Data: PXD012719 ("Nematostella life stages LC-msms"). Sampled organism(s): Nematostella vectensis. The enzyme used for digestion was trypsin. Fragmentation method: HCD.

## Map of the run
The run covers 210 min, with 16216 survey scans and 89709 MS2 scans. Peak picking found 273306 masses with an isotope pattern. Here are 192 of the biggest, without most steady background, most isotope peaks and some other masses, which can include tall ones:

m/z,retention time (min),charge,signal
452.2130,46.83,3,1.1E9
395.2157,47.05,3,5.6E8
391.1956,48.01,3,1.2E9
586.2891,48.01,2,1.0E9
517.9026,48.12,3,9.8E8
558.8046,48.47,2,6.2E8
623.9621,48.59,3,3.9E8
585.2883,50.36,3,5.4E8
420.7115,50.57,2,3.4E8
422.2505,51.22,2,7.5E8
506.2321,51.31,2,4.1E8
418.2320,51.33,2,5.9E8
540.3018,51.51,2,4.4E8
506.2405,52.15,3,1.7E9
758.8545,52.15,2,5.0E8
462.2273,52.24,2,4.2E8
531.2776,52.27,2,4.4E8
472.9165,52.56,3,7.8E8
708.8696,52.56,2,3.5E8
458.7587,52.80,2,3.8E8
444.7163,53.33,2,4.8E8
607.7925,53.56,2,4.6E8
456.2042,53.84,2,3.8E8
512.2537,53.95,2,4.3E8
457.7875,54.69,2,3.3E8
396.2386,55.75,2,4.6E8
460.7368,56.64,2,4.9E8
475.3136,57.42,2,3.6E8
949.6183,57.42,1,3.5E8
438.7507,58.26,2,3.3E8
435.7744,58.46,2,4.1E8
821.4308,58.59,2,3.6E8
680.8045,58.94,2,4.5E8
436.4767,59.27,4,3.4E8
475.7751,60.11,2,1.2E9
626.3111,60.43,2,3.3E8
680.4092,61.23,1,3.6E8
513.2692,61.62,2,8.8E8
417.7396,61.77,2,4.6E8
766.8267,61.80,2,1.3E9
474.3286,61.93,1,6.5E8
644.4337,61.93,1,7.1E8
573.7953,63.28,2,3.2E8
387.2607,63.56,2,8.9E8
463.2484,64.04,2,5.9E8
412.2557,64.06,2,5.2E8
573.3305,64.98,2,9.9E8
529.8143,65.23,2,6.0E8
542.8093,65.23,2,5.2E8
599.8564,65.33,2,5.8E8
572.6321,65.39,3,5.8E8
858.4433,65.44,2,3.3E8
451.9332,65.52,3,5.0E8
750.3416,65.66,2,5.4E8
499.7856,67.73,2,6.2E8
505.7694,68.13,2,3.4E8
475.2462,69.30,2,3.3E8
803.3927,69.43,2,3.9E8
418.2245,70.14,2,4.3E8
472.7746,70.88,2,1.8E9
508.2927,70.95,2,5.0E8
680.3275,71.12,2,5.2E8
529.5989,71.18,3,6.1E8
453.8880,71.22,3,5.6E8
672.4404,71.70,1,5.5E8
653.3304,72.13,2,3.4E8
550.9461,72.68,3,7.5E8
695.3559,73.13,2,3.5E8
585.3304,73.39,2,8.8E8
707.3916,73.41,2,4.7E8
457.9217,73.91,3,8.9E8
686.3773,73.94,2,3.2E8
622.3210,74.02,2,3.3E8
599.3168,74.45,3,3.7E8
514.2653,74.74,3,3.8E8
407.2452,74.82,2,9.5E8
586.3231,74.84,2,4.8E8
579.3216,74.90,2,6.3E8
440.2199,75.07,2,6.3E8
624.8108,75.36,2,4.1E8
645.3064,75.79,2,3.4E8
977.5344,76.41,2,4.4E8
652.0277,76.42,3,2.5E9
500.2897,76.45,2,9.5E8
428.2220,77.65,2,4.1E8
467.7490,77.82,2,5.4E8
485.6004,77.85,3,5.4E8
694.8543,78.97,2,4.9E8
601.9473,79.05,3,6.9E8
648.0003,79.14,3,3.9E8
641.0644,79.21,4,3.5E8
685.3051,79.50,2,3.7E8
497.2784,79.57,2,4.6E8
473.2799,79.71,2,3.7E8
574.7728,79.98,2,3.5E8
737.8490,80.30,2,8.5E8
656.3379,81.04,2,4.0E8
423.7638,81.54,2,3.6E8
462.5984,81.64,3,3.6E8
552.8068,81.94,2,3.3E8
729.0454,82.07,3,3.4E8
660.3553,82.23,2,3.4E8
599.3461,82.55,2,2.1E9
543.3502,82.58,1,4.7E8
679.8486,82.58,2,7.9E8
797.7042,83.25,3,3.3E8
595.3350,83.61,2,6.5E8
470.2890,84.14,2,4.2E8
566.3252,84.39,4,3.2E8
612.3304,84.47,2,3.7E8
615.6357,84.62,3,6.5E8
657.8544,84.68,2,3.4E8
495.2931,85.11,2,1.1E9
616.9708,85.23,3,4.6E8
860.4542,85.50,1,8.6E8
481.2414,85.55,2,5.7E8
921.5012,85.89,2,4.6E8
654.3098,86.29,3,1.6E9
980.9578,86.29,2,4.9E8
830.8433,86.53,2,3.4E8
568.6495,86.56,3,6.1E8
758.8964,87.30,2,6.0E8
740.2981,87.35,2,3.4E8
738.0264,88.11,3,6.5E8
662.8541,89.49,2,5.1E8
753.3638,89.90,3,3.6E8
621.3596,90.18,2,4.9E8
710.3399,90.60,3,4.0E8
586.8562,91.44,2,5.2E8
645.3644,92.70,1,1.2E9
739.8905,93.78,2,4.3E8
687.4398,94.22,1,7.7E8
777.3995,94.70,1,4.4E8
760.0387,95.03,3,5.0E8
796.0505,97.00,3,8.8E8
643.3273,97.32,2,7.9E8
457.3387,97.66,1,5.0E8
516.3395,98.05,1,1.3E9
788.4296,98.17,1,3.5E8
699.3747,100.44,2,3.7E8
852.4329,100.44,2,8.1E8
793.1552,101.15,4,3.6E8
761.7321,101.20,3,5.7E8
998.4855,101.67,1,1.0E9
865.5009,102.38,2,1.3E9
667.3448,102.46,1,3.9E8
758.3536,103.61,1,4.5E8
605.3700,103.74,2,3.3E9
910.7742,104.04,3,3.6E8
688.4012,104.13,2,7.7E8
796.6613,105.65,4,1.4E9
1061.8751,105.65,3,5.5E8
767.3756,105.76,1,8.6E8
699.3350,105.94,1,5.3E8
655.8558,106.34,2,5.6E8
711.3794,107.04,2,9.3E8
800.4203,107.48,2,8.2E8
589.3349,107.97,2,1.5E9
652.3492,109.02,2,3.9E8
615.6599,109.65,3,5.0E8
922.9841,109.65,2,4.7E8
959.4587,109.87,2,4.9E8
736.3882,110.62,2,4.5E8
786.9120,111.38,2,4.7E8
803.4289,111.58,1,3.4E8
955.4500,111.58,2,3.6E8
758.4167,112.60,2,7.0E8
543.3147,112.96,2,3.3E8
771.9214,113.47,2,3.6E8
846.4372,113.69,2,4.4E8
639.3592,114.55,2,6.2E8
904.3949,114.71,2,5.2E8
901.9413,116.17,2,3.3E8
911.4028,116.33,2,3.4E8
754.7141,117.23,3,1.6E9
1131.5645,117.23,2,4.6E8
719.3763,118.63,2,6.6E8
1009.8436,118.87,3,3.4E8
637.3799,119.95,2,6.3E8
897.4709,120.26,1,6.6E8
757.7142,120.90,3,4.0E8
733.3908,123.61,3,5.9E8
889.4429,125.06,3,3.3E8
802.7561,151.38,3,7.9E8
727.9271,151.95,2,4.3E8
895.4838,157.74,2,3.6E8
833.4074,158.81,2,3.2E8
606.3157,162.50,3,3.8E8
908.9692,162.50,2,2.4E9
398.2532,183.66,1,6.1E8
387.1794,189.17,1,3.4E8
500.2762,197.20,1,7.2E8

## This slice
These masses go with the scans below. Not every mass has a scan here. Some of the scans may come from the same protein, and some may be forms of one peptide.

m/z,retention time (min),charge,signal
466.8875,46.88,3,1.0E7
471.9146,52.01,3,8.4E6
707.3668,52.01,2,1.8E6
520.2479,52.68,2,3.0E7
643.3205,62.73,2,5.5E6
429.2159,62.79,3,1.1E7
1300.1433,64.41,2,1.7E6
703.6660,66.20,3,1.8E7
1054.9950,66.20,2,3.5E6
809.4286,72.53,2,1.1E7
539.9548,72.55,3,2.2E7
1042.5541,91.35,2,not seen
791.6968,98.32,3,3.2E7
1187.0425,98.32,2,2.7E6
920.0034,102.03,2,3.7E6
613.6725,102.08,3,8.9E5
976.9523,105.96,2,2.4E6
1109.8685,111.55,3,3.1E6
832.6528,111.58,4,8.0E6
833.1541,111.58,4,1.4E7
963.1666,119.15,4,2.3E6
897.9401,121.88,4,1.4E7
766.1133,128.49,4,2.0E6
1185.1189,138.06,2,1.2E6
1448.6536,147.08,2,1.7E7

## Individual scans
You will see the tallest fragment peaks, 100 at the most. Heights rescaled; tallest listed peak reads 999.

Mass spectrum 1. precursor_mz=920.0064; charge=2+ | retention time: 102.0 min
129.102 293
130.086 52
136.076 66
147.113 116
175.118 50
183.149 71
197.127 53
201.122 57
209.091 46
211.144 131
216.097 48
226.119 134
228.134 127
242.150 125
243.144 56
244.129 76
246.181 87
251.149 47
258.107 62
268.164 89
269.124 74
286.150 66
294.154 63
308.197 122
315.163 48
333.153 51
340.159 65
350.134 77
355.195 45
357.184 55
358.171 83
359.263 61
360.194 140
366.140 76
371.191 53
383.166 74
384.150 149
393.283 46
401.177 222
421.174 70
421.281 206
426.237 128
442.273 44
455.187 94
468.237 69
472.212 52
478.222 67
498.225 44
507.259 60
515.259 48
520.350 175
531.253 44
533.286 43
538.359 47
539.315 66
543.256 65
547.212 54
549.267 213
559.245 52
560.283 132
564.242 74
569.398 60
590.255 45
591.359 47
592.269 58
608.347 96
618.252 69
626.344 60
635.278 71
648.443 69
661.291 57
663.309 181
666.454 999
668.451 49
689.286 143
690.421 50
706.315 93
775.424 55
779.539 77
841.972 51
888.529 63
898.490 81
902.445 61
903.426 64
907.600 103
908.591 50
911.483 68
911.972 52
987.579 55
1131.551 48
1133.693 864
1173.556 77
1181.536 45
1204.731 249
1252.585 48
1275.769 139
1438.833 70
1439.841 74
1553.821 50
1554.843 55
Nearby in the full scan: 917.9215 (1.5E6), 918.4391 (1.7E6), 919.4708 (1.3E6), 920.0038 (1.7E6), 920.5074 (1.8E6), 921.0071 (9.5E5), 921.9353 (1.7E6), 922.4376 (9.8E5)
Candidate: [Carbamyl]-NKDYAAPEGALPPLLVK (85%); or another sequence or form (15%)
Protein: Peptidase S9 prolyl oligopeptidase catalytic domain-containing protein (NEMVEDRAFT_v1g163628, A7RWV1)
Peak annotations:
- 147.113: y1
- 246.181: y2
- 359.263: y3
- 569.398: y5
- 666.454: y6
- 779.539: y7
- 907.600: y9
- 1133.693: y11
- 1204.731: y12
- 1275.769: y13
- 1438.833: y14
- 286.150: b2
- 401.177: b3
- 564.242: b4
- 635.278: b5
- 706.315: b6
- 1173.556: b11
- 129.102: y1-H2O
- 130.086: y1-NH3
- 269.124: b2-NH3
- 383.166: b3-H2O
- 384.150: b3-NH3
- 547.212: b4-NH3
- 618.252: b5-NH3
- 689.286: b6-NH3
- 1252.585: b12-H2O
- 911.483: p-NH3 2+
- 183.149: LP-CO internal
- 211.144: LP internal
- 242.150: GAL internal
- 244.129: KD internal
- 258.107: EGA internal
- 308.197: LPP internal
- 350.134: DYA internal
- 371.191: EGAL internal
- 421.174: DYAA internal
- 421.281: LPPL internal
- 520.350: PPLLV internal
- 136.076: immonium Y
- 1439.841: y14 13C

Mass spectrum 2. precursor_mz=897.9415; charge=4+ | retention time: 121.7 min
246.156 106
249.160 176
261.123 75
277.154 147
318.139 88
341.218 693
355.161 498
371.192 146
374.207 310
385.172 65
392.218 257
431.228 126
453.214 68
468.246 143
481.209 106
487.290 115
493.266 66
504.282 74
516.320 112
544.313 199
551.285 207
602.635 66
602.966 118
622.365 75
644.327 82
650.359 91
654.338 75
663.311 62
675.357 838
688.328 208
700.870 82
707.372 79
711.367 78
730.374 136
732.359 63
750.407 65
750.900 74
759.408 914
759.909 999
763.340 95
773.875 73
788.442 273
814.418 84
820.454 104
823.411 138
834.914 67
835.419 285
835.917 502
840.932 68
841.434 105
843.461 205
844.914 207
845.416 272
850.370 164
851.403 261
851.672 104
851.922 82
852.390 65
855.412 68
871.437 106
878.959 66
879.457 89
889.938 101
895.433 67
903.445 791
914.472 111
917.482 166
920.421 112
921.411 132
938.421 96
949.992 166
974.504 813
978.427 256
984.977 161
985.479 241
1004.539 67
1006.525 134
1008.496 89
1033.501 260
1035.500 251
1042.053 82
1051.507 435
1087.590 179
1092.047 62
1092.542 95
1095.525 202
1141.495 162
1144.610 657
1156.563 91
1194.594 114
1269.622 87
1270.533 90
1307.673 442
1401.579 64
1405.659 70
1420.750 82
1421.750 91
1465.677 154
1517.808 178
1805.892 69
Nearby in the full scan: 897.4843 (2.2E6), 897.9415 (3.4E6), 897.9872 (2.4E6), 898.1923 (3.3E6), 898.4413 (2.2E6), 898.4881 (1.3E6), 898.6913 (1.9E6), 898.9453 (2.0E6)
Candidate: VGVDPGYYSIPQEITYPTADNLVSHGYFYPPK isolated at M+1 (98%)
Protein: Peptidase S9 prolyl oligopeptidase catalytic domain-containing protein (NEMVEDRAFT_v1g163628, A7RWV1)
Peak annotations:
- 341.218: y3
- 504.282: y4
- 814.418: y6
- 871.437: y7
- 1008.496: y8
- 1095.525: y9
- 1194.594: y10
- 1307.673: y11
- 654.338: y11 2+
- 711.367: y12 2+
- 1805.892: y16
- 903.445: y16 2+
- 602.635: y16 3+
- 984.977: y17 2+
- 1035.500: y18 2+
- 1092.047: y19 2+
- 1156.563: y20 2+
- 371.192: b4
- 468.246: b5
- 688.328: b7
- 851.403: b8
- 938.421: b9
- 1051.507: b10
- 1405.659: b13
- 920.421: b9-H2O
- 1033.501: b10-H2O
- 355.161: PQE internal
- 385.172: PTAD internal
- 481.209: PGYY internal
- 732.359: PQEITY internal
- 602.966: y16 3+ 13C
- 985.479: y17 2+ 13C
- 1092.542: y19 2+ 13C

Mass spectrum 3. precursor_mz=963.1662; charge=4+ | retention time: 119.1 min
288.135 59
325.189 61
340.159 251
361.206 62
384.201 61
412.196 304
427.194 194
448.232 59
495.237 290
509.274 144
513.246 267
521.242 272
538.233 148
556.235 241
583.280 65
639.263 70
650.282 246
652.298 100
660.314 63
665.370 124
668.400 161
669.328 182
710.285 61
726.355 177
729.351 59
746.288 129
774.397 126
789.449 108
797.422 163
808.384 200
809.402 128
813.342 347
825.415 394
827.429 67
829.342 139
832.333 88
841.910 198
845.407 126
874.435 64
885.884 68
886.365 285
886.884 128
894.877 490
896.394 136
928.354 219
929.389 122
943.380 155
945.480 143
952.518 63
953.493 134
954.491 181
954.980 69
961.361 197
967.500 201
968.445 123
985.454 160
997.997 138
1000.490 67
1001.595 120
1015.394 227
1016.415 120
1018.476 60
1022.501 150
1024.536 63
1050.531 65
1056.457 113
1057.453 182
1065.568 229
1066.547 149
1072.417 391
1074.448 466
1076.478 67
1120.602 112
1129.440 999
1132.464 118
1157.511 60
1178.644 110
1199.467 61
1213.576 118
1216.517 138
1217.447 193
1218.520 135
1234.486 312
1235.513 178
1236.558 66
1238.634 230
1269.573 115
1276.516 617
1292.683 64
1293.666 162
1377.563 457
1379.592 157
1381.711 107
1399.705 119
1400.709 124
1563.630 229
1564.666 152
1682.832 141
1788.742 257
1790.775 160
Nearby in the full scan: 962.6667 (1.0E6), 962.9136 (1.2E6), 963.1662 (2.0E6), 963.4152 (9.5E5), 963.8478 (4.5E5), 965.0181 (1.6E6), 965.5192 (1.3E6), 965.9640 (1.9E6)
Candidate: LEDDGSETNLC[Carbamidomethyl]PQNSEIGVPQWTFGGSDYEC[Carbamidomethyl]DVK isolated at M+3 (75%); or LEDDGSETNLC[Carbamidomethyl]PQN[Deamidated]SEIGVPQWTFGGSDYEC[Carbamidomethyl]DVK isolated at M+2 (10%); or another sequence or form (15%)
A deamidated peptide is hard to tell from a heavier isotope of the unmodified one.
Protein: Peptidase S9 prolyl oligopeptidase catalytic domain-containing protein (NEMVEDRAFT_v1g163628, A7RWV1)
Peak annotations, taking the likeliest candidate:
- 361.206: y3
- 521.242: y4
- 650.282: y5
- 813.342: y6
- 928.354: y7
- 1015.394: y8
- 1072.417: y9
- 1129.440: y10
- 1276.516: y11
- 1377.563: y12
- 1563.630: y13
- 1788.742: y15
- 894.877: y15 2+
- 746.288: b7
- 961.361: b9
- 1074.448: b10
- 1234.486: b11
- 885.884: y15-H2O 2+
- 886.365: y15-NH3 2+
- 943.380: b9-H2O
- 1056.457: b10-H2O
- 1217.447: b11-NH3
- 288.135: WT internal
- 340.159: PQN internal
- 412.196: PQW internal
- 427.194: PQNS internal
- 513.246: PQWT internal
- 556.235: PQNSE internal
- 660.314: PQWTF internal
- 1057.453: b10-H2O 13C

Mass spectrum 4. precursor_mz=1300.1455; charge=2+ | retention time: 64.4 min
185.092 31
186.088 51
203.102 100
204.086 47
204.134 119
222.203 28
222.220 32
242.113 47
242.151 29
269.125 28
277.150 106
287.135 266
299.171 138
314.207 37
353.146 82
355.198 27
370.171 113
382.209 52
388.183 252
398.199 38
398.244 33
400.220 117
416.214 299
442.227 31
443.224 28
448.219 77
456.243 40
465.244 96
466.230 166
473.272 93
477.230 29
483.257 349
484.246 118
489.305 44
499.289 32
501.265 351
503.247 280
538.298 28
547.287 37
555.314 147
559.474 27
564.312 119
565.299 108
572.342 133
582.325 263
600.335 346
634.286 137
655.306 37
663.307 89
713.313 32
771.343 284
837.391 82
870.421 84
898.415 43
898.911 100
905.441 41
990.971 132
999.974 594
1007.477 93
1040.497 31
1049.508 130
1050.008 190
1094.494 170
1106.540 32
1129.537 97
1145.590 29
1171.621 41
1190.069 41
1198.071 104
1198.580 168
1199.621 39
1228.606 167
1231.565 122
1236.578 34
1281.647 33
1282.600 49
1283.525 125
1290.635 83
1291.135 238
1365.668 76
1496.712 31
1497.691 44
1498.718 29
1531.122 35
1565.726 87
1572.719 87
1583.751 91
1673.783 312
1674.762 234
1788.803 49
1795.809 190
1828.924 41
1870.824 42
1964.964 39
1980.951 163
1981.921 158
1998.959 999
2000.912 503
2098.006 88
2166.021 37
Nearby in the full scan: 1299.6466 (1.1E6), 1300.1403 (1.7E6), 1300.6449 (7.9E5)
Candidate: TTGQLVPLDTGGNLHSHVHMSPDGK isolated at M+1 (99%)
Protein: Peptidase S9 prolyl oligopeptidase catalytic domain-containing protein (NEMVEDRAFT_v1g163628, A7RWV1)
Peak annotations:
- 204.134: y2
- 416.214: y4
- 503.247: y5
- 634.286: y6
- 771.343: y7
- 870.421: y8
- 1007.477: y9
- 1094.494: y10
- 1231.565: y11
- 1572.719: y15
- 1673.783: y16
- 837.391: y16 2+
- 1788.803: y17
- 1998.959: y19
- 999.974: y19 2+
- 2098.006: y20
- 1049.508: y20 2+
- 1198.580: y23 2+
- 203.102: b2
- 388.183: b4
- 501.265: b5
- 600.335: b6
- 1964.964: b19
- 1198.071: b23 2+
- 398.199: y4-H2O
- 1497.691: y14-H2O
- 1980.951: y19-H2O
- 1981.921: y19-NH3
- 990.971: y19-H2O 2+
- 1040.497: y20-H2O 2+
- 1190.069: y23-NH3 2+
- 185.092: b2-H2O
- 242.113: b3-H2O
- 370.171: b4-H2O
- 483.257: b5-H2O
- 484.246: b5-NH3
- 582.325: b6-H2O
- 2166.021: b21-NH3
- 473.272: a5
- 572.342: a6
- 1290.635: p-H2O 2+
- 1291.135: p-NH3 2+
- 186.088: GQ internal
- 242.151: QL internal
- 269.125: TGQ-H2O internal
- 287.135: TGQ internal
- 299.171: GQL internal
- 400.220: TGQL internal
- 1050.008: y20 2+ 13C

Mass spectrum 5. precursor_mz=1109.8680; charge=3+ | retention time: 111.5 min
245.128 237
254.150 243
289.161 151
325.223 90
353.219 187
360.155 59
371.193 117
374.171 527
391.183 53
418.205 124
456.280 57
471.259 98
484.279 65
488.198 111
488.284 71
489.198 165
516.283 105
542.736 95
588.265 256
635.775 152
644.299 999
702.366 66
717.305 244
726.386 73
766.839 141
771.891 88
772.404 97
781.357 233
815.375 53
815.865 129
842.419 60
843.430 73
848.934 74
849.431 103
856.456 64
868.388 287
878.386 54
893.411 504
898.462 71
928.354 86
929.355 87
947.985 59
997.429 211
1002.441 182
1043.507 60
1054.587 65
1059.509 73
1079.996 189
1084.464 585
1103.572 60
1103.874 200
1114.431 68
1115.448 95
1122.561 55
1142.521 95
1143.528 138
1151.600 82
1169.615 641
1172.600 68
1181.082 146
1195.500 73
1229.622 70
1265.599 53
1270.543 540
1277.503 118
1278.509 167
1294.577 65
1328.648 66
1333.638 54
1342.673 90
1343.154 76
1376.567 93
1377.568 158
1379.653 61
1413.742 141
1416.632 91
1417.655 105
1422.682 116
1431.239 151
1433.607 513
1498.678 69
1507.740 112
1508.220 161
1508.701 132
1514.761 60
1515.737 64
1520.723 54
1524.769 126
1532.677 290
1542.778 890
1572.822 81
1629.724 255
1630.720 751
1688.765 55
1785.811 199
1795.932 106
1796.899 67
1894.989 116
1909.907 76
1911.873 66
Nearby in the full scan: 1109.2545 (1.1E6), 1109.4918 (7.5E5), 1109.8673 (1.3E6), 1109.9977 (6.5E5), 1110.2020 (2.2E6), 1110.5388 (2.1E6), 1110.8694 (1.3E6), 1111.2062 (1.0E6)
Candidate: EAIGLSEVRVDPFEPGVVYWSESHPEEGGR (99%)
Protein: Peptidase S9 prolyl oligopeptidase catalytic domain-containing protein (NEMVEDRAFT_v1g163628, A7RWV1)
Peak annotations:
- 289.161: y3
- 418.205: y4
- 644.299: y6
- 781.357: y7
- 391.183: y7 2+
- 868.388: y8
- 997.429: y9
- 1084.464: y10
- 542.736: y10 2+
- 1270.543: y11
- 635.775: y11 2+
- 1433.607: y12
- 717.305: y12 2+
- 1532.677: y13
- 766.839: y13 2+
- 1688.765: y15
- 1785.811: y16
- 893.411: y16 2+
- 1079.996: y19 2+
- 371.193: b4
- 484.279: b5
- 1054.587: b10
- 1169.615: b11
- 1413.742: b13
- 1542.778: b14
- 771.891: b14 2+
- 848.934: b16 2+
- 1795.932: b17
- 898.462: b17 2+
- 1894.989: b18
- 1122.561: b20 2+
- 1151.600: b11-H2O
- 1524.769: b14-H2O
- 1265.599: b23-NH3 2+
- 1333.638: b24-H2O 2+
- 456.280: a5
- 1103.874: p-H2O 3+
- 245.128: PF internal
- 254.150: PGV internal
- 353.219: PGVV internal
- 360.155: DPF internal
- 374.171: PFE internal
- 489.198: DPFE internal
- 516.283: PGVVY internal
- 849.431: b16 2+ 13C

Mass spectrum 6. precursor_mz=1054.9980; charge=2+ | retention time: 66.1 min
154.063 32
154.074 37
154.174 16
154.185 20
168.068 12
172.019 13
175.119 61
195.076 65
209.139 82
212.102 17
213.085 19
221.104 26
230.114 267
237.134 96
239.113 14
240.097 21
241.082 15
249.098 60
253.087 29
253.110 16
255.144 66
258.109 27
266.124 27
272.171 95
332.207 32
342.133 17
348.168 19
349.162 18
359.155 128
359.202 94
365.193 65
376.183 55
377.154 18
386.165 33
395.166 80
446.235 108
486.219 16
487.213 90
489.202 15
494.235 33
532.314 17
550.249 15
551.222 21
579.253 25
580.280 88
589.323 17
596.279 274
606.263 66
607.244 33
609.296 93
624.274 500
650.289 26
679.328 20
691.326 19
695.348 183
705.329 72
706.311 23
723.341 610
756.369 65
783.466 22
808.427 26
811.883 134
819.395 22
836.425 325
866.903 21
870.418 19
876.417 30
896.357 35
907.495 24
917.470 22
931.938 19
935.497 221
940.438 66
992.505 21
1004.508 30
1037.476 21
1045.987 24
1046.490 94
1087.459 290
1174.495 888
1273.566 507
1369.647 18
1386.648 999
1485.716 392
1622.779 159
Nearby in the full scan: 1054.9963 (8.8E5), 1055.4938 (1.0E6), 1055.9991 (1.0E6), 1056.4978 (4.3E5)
Candidate: TQEQHVLVSGC[Carbamidomethyl]NFYSSPR (99%)
Protein: Peptidase S9 prolyl oligopeptidase catalytic domain-containing protein (NEMVEDRAFT_v1g163628, A7RWV1)
Peak annotations:
- 175.119: y1
- 272.171: y2
- 359.202: y3
- 446.235: y4
- 609.296: y5
- 756.369: y6
- 870.418: y7
- 1087.459: y9
- 1174.495: y10
- 1273.566: y11
- 1386.648: y12
- 1485.716: y13
- 1622.779: y14
- 811.883: y14 2+
- 940.438: y16 2+
- 230.114: b2
- 359.155: b3
- 487.213: b4
- 624.274: b5
- 723.341: b6
- 836.425: b7
- 935.497: b8
- 255.144: y2-NH3
- 931.938: y16-NH3 2+
- 212.102: b2-H2O
- 213.085: b2-NH3
- 342.133: b3-NH3
- 606.263: b5-H2O
- 607.244: b5-NH3
- 705.329: b6-H2O
- 706.311: b6-NH3
- 819.395: b7-NH3
- 1004.508: b9-H2O
- 596.279: a5
- 695.348: a6
- 808.427: a7
- 907.495: a8
- 1045.987: p-H2O 2+
- 1046.490: p-NH3 2+
- 209.139: HV-CO internal
- 237.134: HV internal
- 240.097: QE-H2O internal
- 258.109: QE internal
- 266.124: QH internal
- 365.193: QHV internal
- 377.154: EQH-H2O internal
- 386.165: QEQ internal
- 395.166: EQH internal
- 494.235: EQHV internal

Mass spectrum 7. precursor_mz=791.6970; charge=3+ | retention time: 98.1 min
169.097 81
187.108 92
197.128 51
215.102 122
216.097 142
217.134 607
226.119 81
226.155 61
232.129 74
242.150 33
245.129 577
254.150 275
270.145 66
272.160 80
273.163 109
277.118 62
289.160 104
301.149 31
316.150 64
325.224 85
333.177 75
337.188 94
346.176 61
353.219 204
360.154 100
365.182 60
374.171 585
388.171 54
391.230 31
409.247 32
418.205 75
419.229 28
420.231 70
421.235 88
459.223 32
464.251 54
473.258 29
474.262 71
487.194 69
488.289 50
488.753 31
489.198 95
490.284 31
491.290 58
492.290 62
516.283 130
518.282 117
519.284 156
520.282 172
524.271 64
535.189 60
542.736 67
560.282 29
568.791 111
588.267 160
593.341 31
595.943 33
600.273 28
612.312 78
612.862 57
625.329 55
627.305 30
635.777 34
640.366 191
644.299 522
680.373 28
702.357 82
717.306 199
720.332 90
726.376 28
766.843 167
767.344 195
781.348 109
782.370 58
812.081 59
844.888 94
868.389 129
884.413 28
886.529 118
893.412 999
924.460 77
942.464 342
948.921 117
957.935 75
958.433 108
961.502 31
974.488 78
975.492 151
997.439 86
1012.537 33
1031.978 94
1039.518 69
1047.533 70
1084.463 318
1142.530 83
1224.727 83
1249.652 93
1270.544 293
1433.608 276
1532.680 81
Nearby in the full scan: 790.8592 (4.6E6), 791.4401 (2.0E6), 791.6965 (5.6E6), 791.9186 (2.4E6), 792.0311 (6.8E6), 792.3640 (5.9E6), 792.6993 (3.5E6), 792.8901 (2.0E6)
Relative to scan 5, this peptide measures about 954.51 Da lighter. The peaks in common include that scan's y10 2+, y11, y11 2+, y12, y12 2+, y13, y13 2+ and y16 2+. Shifted by that mass: scan 5's b11 to 215.102 (b2 here), b13 to 459.223 (b4 here), b14 to 588.267 (b5 here).
Candidate: VDPFEPGVVYWSESHPEEGGR (99%)
Protein: Peptidase S9 prolyl oligopeptidase catalytic domain-containing protein (NEMVEDRAFT_v1g163628, A7RWV1)
Peak annotations:
- 289.160: y3
- 418.205: y4
- 644.299: y6
- 868.389: y8
- 997.439: y9
- 1084.463: y10
- 542.736: y10 2+
- 1270.544: y11
- 635.777: y11 2+
- 1433.608: y12
- 717.306: y12 2+
- 1532.680: y13
- 766.843: y13 2+
- 844.888: y15 2+
- 893.412: y16 2+
- 957.935: y17 2+
- 720.332: y19 3+
- 215.102: b2
- 459.223: b4
- 588.267: b5
- 884.413: y16-H2O 2+
- 948.921: y17-H2O 2+
- 187.108: a2
- 254.150: PGV internal
- 353.219: PGVV internal
- 360.154: DPF internal
- 374.171: PFE internal
- 419.229: GVVY internal
- 489.198: DPFE internal
- 516.283: PGVVY internal
- 702.357: PGVVYW internal
- 767.344: y13 2+ 13C
- 958.433: y17 2+ 13C

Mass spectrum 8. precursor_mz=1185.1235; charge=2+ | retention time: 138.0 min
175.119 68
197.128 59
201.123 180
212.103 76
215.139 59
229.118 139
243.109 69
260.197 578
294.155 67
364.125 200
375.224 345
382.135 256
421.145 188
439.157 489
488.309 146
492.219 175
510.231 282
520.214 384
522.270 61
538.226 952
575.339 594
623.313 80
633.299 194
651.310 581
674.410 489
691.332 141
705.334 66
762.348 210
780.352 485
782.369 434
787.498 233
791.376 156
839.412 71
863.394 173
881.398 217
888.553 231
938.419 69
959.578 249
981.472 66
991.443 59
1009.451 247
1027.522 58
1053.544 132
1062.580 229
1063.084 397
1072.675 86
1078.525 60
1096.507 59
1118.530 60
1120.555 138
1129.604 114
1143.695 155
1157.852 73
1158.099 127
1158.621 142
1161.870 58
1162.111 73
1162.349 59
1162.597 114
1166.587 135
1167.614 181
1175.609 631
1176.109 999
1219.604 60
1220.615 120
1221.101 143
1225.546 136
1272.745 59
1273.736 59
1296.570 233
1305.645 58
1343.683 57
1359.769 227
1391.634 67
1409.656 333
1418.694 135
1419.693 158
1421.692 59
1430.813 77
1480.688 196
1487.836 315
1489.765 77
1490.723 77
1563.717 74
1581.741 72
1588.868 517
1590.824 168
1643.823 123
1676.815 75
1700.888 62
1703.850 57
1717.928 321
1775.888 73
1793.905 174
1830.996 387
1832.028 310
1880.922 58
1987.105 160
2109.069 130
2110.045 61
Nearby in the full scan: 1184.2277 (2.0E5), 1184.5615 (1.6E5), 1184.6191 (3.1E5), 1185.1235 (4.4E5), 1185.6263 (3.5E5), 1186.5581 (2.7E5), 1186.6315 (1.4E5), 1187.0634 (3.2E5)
Candidate: EDHGVLETGASEALATIVSIDLK isolated at M+1 (99%)
Protein: Peptidase S9 prolyl oligopeptidase catalytic domain-containing protein (NEMVEDRAFT_v1g163628, A7RWV1)
Peak annotations:
- 260.197: y2
- 375.224: y3
- 488.309: y4
- 575.339: y5
- 674.410: y6
- 787.498: y7
- 888.553: y8
- 959.578: y9
- 1072.675: y10
- 1143.695: y11
- 1272.745: y12
- 1359.769: y13
- 1430.813: y14
- 1487.836: y15
- 1588.868: y16
- 1717.928: y17
- 1830.996: y18
- 1987.105: y20
- 1062.580: y21 2+
- 382.135: b3
- 439.157: b4
- 538.226: b5
- 651.310: b6
- 780.352: b7
- 881.398: b8
- 938.419: b9
- 1009.451: b10
- 1096.507: b11
- 1225.546: b12
- 1296.570: b13
- 1409.656: b14
- 705.334: b14 2+
- 1480.688: b15
- 1581.741: b16
- 791.376: b16 2+
- 1793.905: b18
- 1880.922: b19
- 2109.069: b21
- 1700.888: y17-NH3
- 364.125: b3-H2O
- 421.145: b4-H2O
- 520.214: b5-H2O
- 633.299: b6-H2O
- 762.348: b7-H2O
- 863.394: b8-H2O
- 991.443: b10-H2O
- 1391.634: b14-H2O
- 1563.717: b16-H2O
- 782.369: b16-H2O 2+
- 1676.815: b17-H2O
- 1775.888: b18-H2O
- 510.231: a5
- 623.313: a6
- 1175.609: p-H2O 2+
- 1176.109: p-NH3 2+
- 197.128: TI-H2O internal
- 201.123: SI internal
- 215.139: TI internal
- 229.118: ID internal
- 294.155: HGV internal
- 1063.084: y21 2+ 13C

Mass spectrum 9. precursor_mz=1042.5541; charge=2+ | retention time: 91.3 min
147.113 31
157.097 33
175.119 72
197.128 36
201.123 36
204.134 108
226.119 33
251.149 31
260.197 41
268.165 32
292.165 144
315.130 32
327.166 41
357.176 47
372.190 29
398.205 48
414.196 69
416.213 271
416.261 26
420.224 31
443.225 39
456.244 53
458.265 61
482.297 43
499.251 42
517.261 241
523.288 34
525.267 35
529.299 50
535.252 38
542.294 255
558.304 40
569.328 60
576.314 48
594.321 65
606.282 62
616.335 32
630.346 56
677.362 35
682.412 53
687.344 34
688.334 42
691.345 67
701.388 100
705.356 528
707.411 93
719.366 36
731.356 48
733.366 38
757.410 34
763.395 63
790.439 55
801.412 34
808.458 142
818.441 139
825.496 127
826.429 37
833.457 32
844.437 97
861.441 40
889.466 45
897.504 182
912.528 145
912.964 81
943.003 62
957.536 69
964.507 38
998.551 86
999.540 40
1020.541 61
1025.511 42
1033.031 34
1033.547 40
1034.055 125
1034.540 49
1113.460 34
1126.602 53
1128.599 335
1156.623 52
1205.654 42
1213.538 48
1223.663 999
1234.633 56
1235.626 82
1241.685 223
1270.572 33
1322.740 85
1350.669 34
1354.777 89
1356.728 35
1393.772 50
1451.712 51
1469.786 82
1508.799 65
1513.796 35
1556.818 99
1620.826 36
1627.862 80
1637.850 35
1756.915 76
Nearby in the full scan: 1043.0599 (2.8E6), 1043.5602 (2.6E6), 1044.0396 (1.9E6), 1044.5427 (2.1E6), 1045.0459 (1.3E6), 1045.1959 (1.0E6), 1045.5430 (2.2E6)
Candidate: [Carbamyl]-IYKQDAVPGATPVAITPDGK (90%)
Protein: Peptidase S9 prolyl oligopeptidase catalytic domain-containing protein (NEMVEDRAFT_v1g163628, A7RWV1)
Peak annotations:
- 147.113: y1
- 204.134: y2
- 416.213: y4
- 517.261: y5
- 630.346: y6
- 701.388: y7
- 897.504: y9
- 998.551: y10
- 1126.602: y12
- 1223.663: y13
- 1322.740: y14
- 1393.772: y15
- 1508.799: y16
- 964.507: y19 2+
- 157.097: b1
- 576.314: b4
- 691.345: b5
- 861.441: b7
- 398.205: y4-H2O
- 499.251: y5-H2O
- 1205.654: y13-H2O
- 558.304: b4-H2O
- 719.366: b14-NH3 2+
- 826.429: b16-NH3 2+
- 292.165: a2
- 833.457: a7
- 1033.547: p-H2O 2+
- 226.119: PGA internal
- 268.165: AVP internal
- 315.130: QDA internal
- 327.166: PGAT internal
- 372.190: KQD internal
- 414.196: QDAV internal
- 420.224: YKQ internal
- 443.225: KQDA internal
- 482.297: PVAIT internal
- 523.288: PGATPV internal
- 535.252: YKQD internal

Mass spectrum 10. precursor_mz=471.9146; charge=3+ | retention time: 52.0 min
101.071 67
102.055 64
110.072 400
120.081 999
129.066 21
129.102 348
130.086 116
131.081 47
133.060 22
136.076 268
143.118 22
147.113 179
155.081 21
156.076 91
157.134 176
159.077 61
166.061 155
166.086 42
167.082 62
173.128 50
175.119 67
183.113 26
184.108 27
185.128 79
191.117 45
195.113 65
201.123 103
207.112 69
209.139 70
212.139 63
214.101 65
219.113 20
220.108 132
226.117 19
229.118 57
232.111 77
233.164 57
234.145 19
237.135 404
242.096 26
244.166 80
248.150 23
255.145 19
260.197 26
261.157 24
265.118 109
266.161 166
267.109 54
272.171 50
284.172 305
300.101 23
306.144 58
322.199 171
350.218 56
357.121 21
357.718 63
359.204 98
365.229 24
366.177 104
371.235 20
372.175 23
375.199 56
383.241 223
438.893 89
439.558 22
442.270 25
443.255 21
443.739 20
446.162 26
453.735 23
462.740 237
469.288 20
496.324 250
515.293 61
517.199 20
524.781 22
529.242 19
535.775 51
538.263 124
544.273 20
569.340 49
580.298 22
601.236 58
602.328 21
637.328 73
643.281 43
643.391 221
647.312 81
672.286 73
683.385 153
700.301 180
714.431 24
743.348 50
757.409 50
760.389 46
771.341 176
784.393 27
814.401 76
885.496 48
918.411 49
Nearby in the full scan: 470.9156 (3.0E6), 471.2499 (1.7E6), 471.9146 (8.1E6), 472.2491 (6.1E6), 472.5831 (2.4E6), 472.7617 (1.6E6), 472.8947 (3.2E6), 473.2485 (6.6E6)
Candidate: VHEYGGGAFLVHK (99%)
Protein: Peptidase S9 prolyl oligopeptidase catalytic domain-containing protein (NEMVEDRAFT_v1g163628, A7RWV1)
Peak annotations:
- 147.113: y1
- 284.172: y2
- 383.241: y3
- 496.324: y4
- 643.391: y5
- 322.199: y5 2+
- 714.431: y6
- 357.718: y6 2+
- 885.496: y9
- 443.255: y9 2+
- 524.781: y10 2+
- 438.893: y12 3+
- 237.135: b2
- 366.177: b3
- 529.242: b4
- 643.281: b6
- 700.301: b7
- 771.341: b8
- 918.411: b9
- 129.102: y1-H2O
- 130.086: y1-NH3
- 266.161: y2-H2O
- 365.229: y3-H2O
- 580.298: y11-H2O 2+
- 209.139: a2
- 743.348: a8
- 101.071: GA-CO internal
- 129.066: GA internal
- 191.117: AF-CO internal
- 219.113: AF internal
- 267.109: HE internal
- 350.218: LVH internal
- 102.055: immonium E
- 110.072: immonium H
- 120.081: immonium F
- 136.076: immonium Y

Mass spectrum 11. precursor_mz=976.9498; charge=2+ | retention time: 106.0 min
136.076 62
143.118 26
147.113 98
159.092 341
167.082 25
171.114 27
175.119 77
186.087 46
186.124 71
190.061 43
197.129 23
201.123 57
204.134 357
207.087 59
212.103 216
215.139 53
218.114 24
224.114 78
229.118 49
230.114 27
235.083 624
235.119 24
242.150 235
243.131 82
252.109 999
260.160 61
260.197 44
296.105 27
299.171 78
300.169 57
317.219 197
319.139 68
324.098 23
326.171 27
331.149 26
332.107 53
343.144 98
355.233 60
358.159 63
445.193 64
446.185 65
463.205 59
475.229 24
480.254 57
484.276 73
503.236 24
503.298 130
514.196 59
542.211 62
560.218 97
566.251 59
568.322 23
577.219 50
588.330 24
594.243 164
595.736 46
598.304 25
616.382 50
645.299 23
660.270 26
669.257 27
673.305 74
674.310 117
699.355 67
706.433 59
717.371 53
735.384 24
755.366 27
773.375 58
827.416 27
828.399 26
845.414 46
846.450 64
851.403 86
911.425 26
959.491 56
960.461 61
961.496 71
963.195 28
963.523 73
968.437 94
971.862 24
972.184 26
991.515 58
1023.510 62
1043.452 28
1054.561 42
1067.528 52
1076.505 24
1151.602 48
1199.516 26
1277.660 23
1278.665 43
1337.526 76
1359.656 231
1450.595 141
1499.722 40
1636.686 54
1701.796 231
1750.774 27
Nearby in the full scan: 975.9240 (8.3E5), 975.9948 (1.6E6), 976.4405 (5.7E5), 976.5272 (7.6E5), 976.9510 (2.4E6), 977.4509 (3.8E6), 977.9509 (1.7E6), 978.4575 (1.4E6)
Candidate: NHPNMPWDDTELWIGK (99%)
Protein: Peptidase S9 prolyl oligopeptidase catalytic domain-containing protein (NEMVEDRAFT_v1g163628, A7RWV1)
Peak annotations:
- 147.113: y1
- 204.134: y2
- 317.219: y3
- 503.298: y4
- 616.382: y5
- 961.496: y8
- 1359.656: y11
- 1701.796: y14
- 851.403: y14 2+
- 252.109: b2
- 463.205: b4
- 594.243: b5
- 1337.526: b11
- 669.257: b11 2+
- 1450.595: b12
- 1636.686: b13
- 186.124: y2-H2O
- 911.425: y15-NH3 2+
- 235.083: b2-NH3
- 331.149: b3-H2O
- 445.193: b4-H2O
- 577.219: b5-NH3
- 595.736: b10-H2O 2+
- 224.114: a2
- 566.251: a5
- 968.437: p-NH3 2+
- 143.118: IG-CO internal
- 171.114: IG internal
- 212.103: PN internal
- 235.119: HP internal
- 300.169: LW internal
- 332.107: DDT internal
- 343.144: PNM internal
- 514.196: PWDD internal
- 159.092: immonium W

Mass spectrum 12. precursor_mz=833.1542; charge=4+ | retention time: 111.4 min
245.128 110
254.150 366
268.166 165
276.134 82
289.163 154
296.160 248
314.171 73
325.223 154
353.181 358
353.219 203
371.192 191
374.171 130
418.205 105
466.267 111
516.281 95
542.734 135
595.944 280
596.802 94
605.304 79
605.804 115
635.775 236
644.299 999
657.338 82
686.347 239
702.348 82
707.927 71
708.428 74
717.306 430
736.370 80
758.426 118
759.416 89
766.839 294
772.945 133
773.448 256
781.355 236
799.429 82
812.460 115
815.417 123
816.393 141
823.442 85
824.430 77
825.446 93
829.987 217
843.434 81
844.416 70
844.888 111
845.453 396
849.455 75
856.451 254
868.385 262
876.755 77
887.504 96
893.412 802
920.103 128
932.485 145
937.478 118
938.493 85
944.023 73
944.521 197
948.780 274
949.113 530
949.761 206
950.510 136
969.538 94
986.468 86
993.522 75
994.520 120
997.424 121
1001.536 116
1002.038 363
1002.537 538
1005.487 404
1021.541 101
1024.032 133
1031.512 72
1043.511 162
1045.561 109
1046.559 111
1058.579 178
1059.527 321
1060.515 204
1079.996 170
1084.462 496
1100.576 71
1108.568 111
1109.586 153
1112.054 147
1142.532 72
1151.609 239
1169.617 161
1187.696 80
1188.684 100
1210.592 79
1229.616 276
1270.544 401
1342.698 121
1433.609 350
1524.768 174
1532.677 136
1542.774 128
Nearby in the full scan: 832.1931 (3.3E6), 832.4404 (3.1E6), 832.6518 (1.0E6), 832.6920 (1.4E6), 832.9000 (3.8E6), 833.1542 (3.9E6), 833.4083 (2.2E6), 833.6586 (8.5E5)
Candidate: EAIGLSEVRVDPFEPGVVYWSESHPEEGGR isolated at M+2 (99%)
Protein: Peptidase S9 prolyl oligopeptidase catalytic domain-containing protein (NEMVEDRAFT_v1g163628, A7RWV1)
Peak annotations:
- 289.163: y3
- 418.205: y4
- 644.299: y6
- 781.355: y7
- 868.385: y8
- 997.424: y9
- 1084.462: y10
- 542.734: y10 2+
- 1270.544: y11
- 635.775: y11 2+
- 1433.609: y12
- 717.306: y12 2+
- 1532.677: y13
- 766.839: y13 2+
- 844.888: y15 2+
- 893.412: y16 2+
- 595.944: y16 3+
- 1079.996: y19 2+
- 876.755: y23 3+
- 948.780: y25 3+
- 986.468: y26 3+
- 1005.487: y27 3+
- 314.171: b3
- 371.192: b4
- 1169.617: b11
- 1542.774: b14
- 296.160: b3-H2O
- 353.181: b4-H2O
- 466.267: b5-H2O
- 938.493: b9-NH3
- 1151.609: b11-H2O
- 1524.768: b14-H2O
- 245.128: PF internal
- 254.150: PGV internal
- 353.219: PGVV internal
- 374.171: PFE internal
- 516.281: PGVVY internal
- 949.113: y25 3+ 13C

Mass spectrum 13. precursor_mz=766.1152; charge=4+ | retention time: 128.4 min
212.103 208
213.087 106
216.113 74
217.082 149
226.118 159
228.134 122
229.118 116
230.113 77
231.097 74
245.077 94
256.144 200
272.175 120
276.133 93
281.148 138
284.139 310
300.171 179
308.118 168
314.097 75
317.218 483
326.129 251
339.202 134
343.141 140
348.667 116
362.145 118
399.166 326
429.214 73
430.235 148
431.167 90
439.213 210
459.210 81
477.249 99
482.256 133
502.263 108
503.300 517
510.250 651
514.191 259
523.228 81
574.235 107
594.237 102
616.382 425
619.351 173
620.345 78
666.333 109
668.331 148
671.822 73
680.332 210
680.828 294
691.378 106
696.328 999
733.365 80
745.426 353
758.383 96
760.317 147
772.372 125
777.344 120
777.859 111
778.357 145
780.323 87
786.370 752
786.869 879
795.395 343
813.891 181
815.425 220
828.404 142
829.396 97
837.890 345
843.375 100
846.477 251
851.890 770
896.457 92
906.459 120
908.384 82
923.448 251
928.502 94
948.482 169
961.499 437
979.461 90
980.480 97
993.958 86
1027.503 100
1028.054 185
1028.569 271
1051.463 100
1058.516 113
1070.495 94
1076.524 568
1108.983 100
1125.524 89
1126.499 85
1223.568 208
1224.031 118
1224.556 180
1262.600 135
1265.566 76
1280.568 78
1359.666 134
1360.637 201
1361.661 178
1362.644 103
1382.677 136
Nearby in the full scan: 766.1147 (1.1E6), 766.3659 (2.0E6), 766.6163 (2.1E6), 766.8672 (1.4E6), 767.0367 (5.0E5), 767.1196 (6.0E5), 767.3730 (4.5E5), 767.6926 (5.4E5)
Compared with scan 11, the neutral mass is about 1108.55 Da heavier. Shared peaks include that scan's y3, y4, y5, y8 and y11. Shifted by that mass: scan 11's b2 to 1360.637 (b11 here).
Candidate: HGMLAWVQWNHPNMPWDDTELWIGK (99%)
Protein: Peptidase S9 prolyl oligopeptidase catalytic domain-containing protein (NEMVEDRAFT_v1g163628, A7RWV1)
Peak annotations:
- 317.218: y3
- 503.300: y4
- 616.382: y5
- 745.426: y6
- 846.477: y7
- 961.499: y8
- 1076.524: y9
- 1262.600: y10
- 1359.666: y11
- 680.332: y11 2+
- 326.129: b3
- 439.213: b4
- 510.250: b5
- 696.328: b6
- 348.667: b6 2+
- 795.395: b7
- 923.448: b8
- 1223.568: b10
- 1360.637: b11
- 680.828: b11 2+
- 786.370: b13 2+
- 851.890: b14 2+
- 1058.516: y9-H2O
- 308.118: b3-H2O
- 671.822: b11-H2O 2+
- 777.859: b13-NH3 2+
- 843.375: b14-NH3 2+
- 482.256: a5
- 668.331: a6
- 212.103: PN internal
- 213.087: TE-H2O internal
- 217.082: DT internal
- 228.134: VQ internal
- 231.097: TE internal
- 256.144: PW-CO internal
- 272.175: LW-CO internal
- 284.139: PW internal
- 300.171: LW internal
- 343.141: PNM internal
- 399.166: PWD internal
- 429.214: ELW internal
- 459.210: DTEL internal
- 514.191: PWDD internal
- 778.357: b13-NH3 2+ 13C
- 786.869: b13 2+ 13C

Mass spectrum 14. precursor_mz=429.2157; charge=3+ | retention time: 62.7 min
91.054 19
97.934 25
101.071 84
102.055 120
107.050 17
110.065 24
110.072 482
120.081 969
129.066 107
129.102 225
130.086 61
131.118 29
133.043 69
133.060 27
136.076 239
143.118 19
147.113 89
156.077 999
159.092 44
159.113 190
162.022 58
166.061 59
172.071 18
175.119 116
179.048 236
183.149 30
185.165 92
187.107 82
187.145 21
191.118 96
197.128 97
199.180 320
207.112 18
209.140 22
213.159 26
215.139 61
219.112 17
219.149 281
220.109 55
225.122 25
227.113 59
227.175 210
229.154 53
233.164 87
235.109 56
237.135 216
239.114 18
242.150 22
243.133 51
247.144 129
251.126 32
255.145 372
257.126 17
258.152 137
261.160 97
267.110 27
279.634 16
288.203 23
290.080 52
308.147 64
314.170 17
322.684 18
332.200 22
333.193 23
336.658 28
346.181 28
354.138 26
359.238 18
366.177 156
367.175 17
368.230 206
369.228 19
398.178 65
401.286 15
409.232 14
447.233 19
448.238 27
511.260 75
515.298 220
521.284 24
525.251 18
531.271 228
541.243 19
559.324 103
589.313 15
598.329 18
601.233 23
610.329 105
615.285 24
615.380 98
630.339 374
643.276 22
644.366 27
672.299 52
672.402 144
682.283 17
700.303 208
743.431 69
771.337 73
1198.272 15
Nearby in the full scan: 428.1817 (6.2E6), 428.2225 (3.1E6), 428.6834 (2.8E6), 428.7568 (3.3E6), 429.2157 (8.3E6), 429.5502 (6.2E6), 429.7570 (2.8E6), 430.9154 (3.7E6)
Against scan 10, this peptide measures about 128.10 Da lighter. Recurring here: that scan's b2, b3, b6, b7 and b8. Moved by the same mass, divided by the ion's charge: scan 10's y2 to 156.077 (y1 here), y3 to 255.145 (y2 here), y4 to 368.230 (y3 here), y5 to 515.298 (y4 here), y5 2+ to 258.152 (y4 2+ here).
Candidate: VHEYGGGAFLVH (99%)
Protein: Peptidase S9 prolyl oligopeptidase catalytic domain-containing protein (NEMVEDRAFT_v1g163628, A7RWV1)
Peak annotations:
- 156.077: y1
- 255.145: y2
- 368.230: y3
- 515.298: y4
- 258.152: y4 2+
- 525.251: y10 2+
- 237.135: b2
- 366.177: b3
- 643.276: b6
- 700.303: b7
- 771.337: b8
- 110.065: b2-H2O 2+
- 209.140: a2
- 615.285: a6
- 101.071: GA-CO internal
- 129.066: GA internal
- 172.071: GGG internal
- 185.165: LV-CO internal
- 191.118: AF-CO internal
- 213.159: LV internal
- 219.112: AF internal
- 233.164: FL-CO internal
- 239.114: HE-CO internal
- 261.160: FL internal
- 267.110: HE internal
- 102.055: immonium E
- 110.072: immonium H
- 120.081: immonium F
- 136.076: immonium Y

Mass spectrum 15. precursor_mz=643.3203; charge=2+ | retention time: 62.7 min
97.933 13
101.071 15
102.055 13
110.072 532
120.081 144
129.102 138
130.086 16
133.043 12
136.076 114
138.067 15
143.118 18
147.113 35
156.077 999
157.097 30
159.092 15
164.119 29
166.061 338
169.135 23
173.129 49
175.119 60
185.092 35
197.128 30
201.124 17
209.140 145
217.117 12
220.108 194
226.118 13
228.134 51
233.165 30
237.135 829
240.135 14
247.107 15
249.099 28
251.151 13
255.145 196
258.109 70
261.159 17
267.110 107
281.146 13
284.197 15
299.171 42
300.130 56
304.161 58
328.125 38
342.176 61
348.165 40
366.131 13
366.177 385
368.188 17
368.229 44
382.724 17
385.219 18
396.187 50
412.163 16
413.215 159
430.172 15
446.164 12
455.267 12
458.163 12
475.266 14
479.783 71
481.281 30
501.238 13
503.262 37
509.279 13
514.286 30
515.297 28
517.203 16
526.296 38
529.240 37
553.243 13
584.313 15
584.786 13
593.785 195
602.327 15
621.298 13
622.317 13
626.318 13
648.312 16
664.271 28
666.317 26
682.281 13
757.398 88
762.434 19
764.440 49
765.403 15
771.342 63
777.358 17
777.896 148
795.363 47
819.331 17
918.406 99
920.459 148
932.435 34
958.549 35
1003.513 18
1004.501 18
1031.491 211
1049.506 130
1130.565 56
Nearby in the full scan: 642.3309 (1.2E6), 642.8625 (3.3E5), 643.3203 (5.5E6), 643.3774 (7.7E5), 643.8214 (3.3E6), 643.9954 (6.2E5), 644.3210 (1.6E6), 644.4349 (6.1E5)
The same neutral mass as scan 14, at another charge and at about the same time. Shared peaks include that scan's b2, b3, b8, y1, y2, y3 and y4.
Candidate: VHEYGGGAFLVH (99%)
Protein: Peptidase S9 prolyl oligopeptidase catalytic domain-containing protein (NEMVEDRAFT_v1g163628, A7RWV1)
Peak annotations:
- 156.077: y1
- 255.145: y2
- 368.229: y3
- 515.297: y4
- 757.398: y8
- 920.459: y9
- 1049.506: y10
- 593.785: y11 2+
- 237.135: b2
- 366.177: b3
- 529.240: b4
- 771.342: b8
- 918.406: b9
- 1031.491: b10
- 1130.565: b11
- 138.067: y1-H2O
- 584.786: y11-H2O 2+
- 348.165: b3-H2O
- 209.140: a2
- 233.165: FL-CO internal
- 249.099: HE-H2O internal
- 261.159: FL internal
- 267.110: HE internal
- 412.163: HEY-H2O internal
- 430.172: HEY internal
- 102.055: immonium E
- 110.072: immonium H
- 120.081: immonium F
- 136.076: immonium Y

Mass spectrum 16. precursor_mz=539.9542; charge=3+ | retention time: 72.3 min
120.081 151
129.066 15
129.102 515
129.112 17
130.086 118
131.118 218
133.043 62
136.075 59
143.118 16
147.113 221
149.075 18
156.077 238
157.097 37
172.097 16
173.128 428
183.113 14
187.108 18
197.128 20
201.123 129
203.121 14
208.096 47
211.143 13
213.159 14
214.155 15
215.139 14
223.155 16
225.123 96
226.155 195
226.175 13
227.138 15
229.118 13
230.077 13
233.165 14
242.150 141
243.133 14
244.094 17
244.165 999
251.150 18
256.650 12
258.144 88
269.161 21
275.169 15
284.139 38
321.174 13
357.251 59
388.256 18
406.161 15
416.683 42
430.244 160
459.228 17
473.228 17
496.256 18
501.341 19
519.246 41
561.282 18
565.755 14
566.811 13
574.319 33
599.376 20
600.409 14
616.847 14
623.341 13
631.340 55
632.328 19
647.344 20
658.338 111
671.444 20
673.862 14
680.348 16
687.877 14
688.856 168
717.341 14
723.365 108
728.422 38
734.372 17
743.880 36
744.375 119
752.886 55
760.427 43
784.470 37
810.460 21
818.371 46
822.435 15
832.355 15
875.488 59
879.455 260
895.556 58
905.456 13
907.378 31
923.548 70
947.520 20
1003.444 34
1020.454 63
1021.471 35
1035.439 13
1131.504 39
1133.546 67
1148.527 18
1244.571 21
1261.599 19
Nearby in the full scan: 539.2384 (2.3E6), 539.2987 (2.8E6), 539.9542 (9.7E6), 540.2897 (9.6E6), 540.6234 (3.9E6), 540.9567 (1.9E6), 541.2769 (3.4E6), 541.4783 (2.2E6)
Candidate: LQDNGSKFEEIIPK (99%)
Protein: Peptidase S9 prolyl oligopeptidase catalytic domain-containing protein (NEMVEDRAFT_v1g163628, A7RWV1)
Peak annotations:
- 147.113: y1
- 244.165: y2
- 357.251: y3
- 599.376: y5
- 728.422: y6
- 875.488: y7
- 574.319: y10 2+
- 631.340: y11 2+
- 688.856: y12 2+
- 752.886: y13 2+
- 242.150: b2
- 1148.527: b10
- 1261.599: b11
- 129.102: y1-H2O
- 130.086: y1-NH3
- 226.155: y2-H2O
- 227.138: y2-NH3
- 680.348: y12-NH3 2+
- 743.880: y13-H2O 2+
- 744.375: y13-NH3 2+
- 225.123: b2-NH3
- 1131.504: b10-NH3
- 565.755: b10-H2O 2+
- 1244.571: b11-NH3
- 214.155: a2
- 406.161: FEE internal
- 519.246: FEEI internal
- 120.081: immonium F

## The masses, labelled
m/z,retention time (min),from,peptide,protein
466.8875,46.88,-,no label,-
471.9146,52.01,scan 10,VHEYGGGAFLVHK,Peptidase S9 prolyl oligopeptidase catalytic domain-containing protein (A7RWV1)
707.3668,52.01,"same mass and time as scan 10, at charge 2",VHEYGGGAFLVHK,Peptidase S9 prolyl oligopeptidase catalytic domain-containing protein (A7RWV1)
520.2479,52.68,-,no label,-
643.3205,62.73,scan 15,VHEYGGGAFLVH,Peptidase S9 prolyl oligopeptidase catalytic domain-containing protein (A7RWV1)
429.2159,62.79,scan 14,VHEYGGGAFLVH,Peptidase S9 prolyl oligopeptidase catalytic domain-containing protein (A7RWV1)
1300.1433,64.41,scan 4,TTGQLVPLDTGGNLHSHVHMSPDGK isolated at M+1,Peptidase S9 prolyl oligopeptidase catalytic domain-containing protein (A7RWV1)
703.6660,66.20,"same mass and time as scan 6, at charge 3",TQEQHVLVSGC[Carbamidomethyl]NFYSSPR,Peptidase S9 prolyl oligopeptidase catalytic domain-containing protein (A7RWV1)
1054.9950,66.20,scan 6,TQEQHVLVSGC[Carbamidomethyl]NFYSSPR,Peptidase S9 prolyl oligopeptidase catalytic domain-containing protein (A7RWV1)
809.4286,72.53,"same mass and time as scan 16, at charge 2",LQDNGSKFEEIIPK,Peptidase S9 prolyl oligopeptidase catalytic domain-containing protein (A7RWV1)
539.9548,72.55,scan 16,LQDNGSKFEEIIPK,Peptidase S9 prolyl oligopeptidase catalytic domain-containing protein (A7RWV1)
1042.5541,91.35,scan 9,[Carbamyl]-IYKQDAVPGATPVAITPDGK,Peptidase S9 prolyl oligopeptidase catalytic domain-containing protein (A7RWV1)
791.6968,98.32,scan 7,VDPFEPGVVYWSESHPEEGGR,Peptidase S9 prolyl oligopeptidase catalytic domain-containing protein (A7RWV1)
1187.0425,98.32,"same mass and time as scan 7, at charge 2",VDPFEPGVVYWSESHPEEGGR,Peptidase S9 prolyl oligopeptidase catalytic domain-containing protein (A7RWV1)
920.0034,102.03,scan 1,[Carbamyl]-NKDYAAPEGALPPLLVK,Peptidase S9 prolyl oligopeptidase catalytic domain-containing protein (A7RWV1)
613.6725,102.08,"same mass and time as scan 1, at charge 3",[Carbamyl]-NKDYAAPEGALPPLLVK,Peptidase S9 prolyl oligopeptidase catalytic domain-containing protein (A7RWV1)
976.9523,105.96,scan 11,NHPNMPWDDTELWIGK,Peptidase S9 prolyl oligopeptidase catalytic domain-containing protein (A7RWV1)
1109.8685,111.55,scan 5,EAIGLSEVRVDPFEPGVVYWSESHPEEGGR,Peptidase S9 prolyl oligopeptidase catalytic domain-containing protein (A7RWV1)
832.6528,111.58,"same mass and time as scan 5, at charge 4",EAIGLSEVRVDPFEPGVVYWSESHPEEGGR,Peptidase S9 prolyl oligopeptidase catalytic domain-containing protein (A7RWV1)
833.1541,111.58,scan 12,EAIGLSEVRVDPFEPGVVYWSESHPEEGGR isolated at M+2,Peptidase S9 prolyl oligopeptidase catalytic domain-containing protein (A7RWV1)
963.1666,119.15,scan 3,LEDDGSETNLC[Carbamidomethyl]PQNSEIGVPQWTFGGSDYEC[Carbamidomethyl]DVK isolated at M+3 (uncertain),Peptidase S9 prolyl oligopeptidase catalytic domain-containing protein (A7RWV1)
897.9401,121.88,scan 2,VGVDPGYYSIPQEITYPTADNLVSHGYFYPPK isolated at M+1,Peptidase S9 prolyl oligopeptidase catalytic domain-containing protein (A7RWV1)
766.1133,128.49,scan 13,HGMLAWVQWNHPNMPWDDTELWIGK,Peptidase S9 prolyl oligopeptidase catalytic domain-containing protein (A7RWV1)
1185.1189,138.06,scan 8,EDHGVLETGASEALATIVSIDLK isolated at M+1,Peptidase S9 prolyl oligopeptidase catalytic domain-containing protein (A7RWV1)
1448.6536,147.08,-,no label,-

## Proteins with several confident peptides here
- Scans 1, 2, 3, 4, 5, 6, 7, 8, 9, 10, 11, 12, 13, 14, 15 and 16: 14 peptides of Peptidase S9 prolyl oligopeptidase catalytic domain-containing protein (NEMVEDRAFT_v1g163628, A7RWV1). These scans cover residues 26-55, 61-74, 82-94, 107-126, 147-187, 191-215, 265-298, 316-340 and 374-422 of its 656 residues.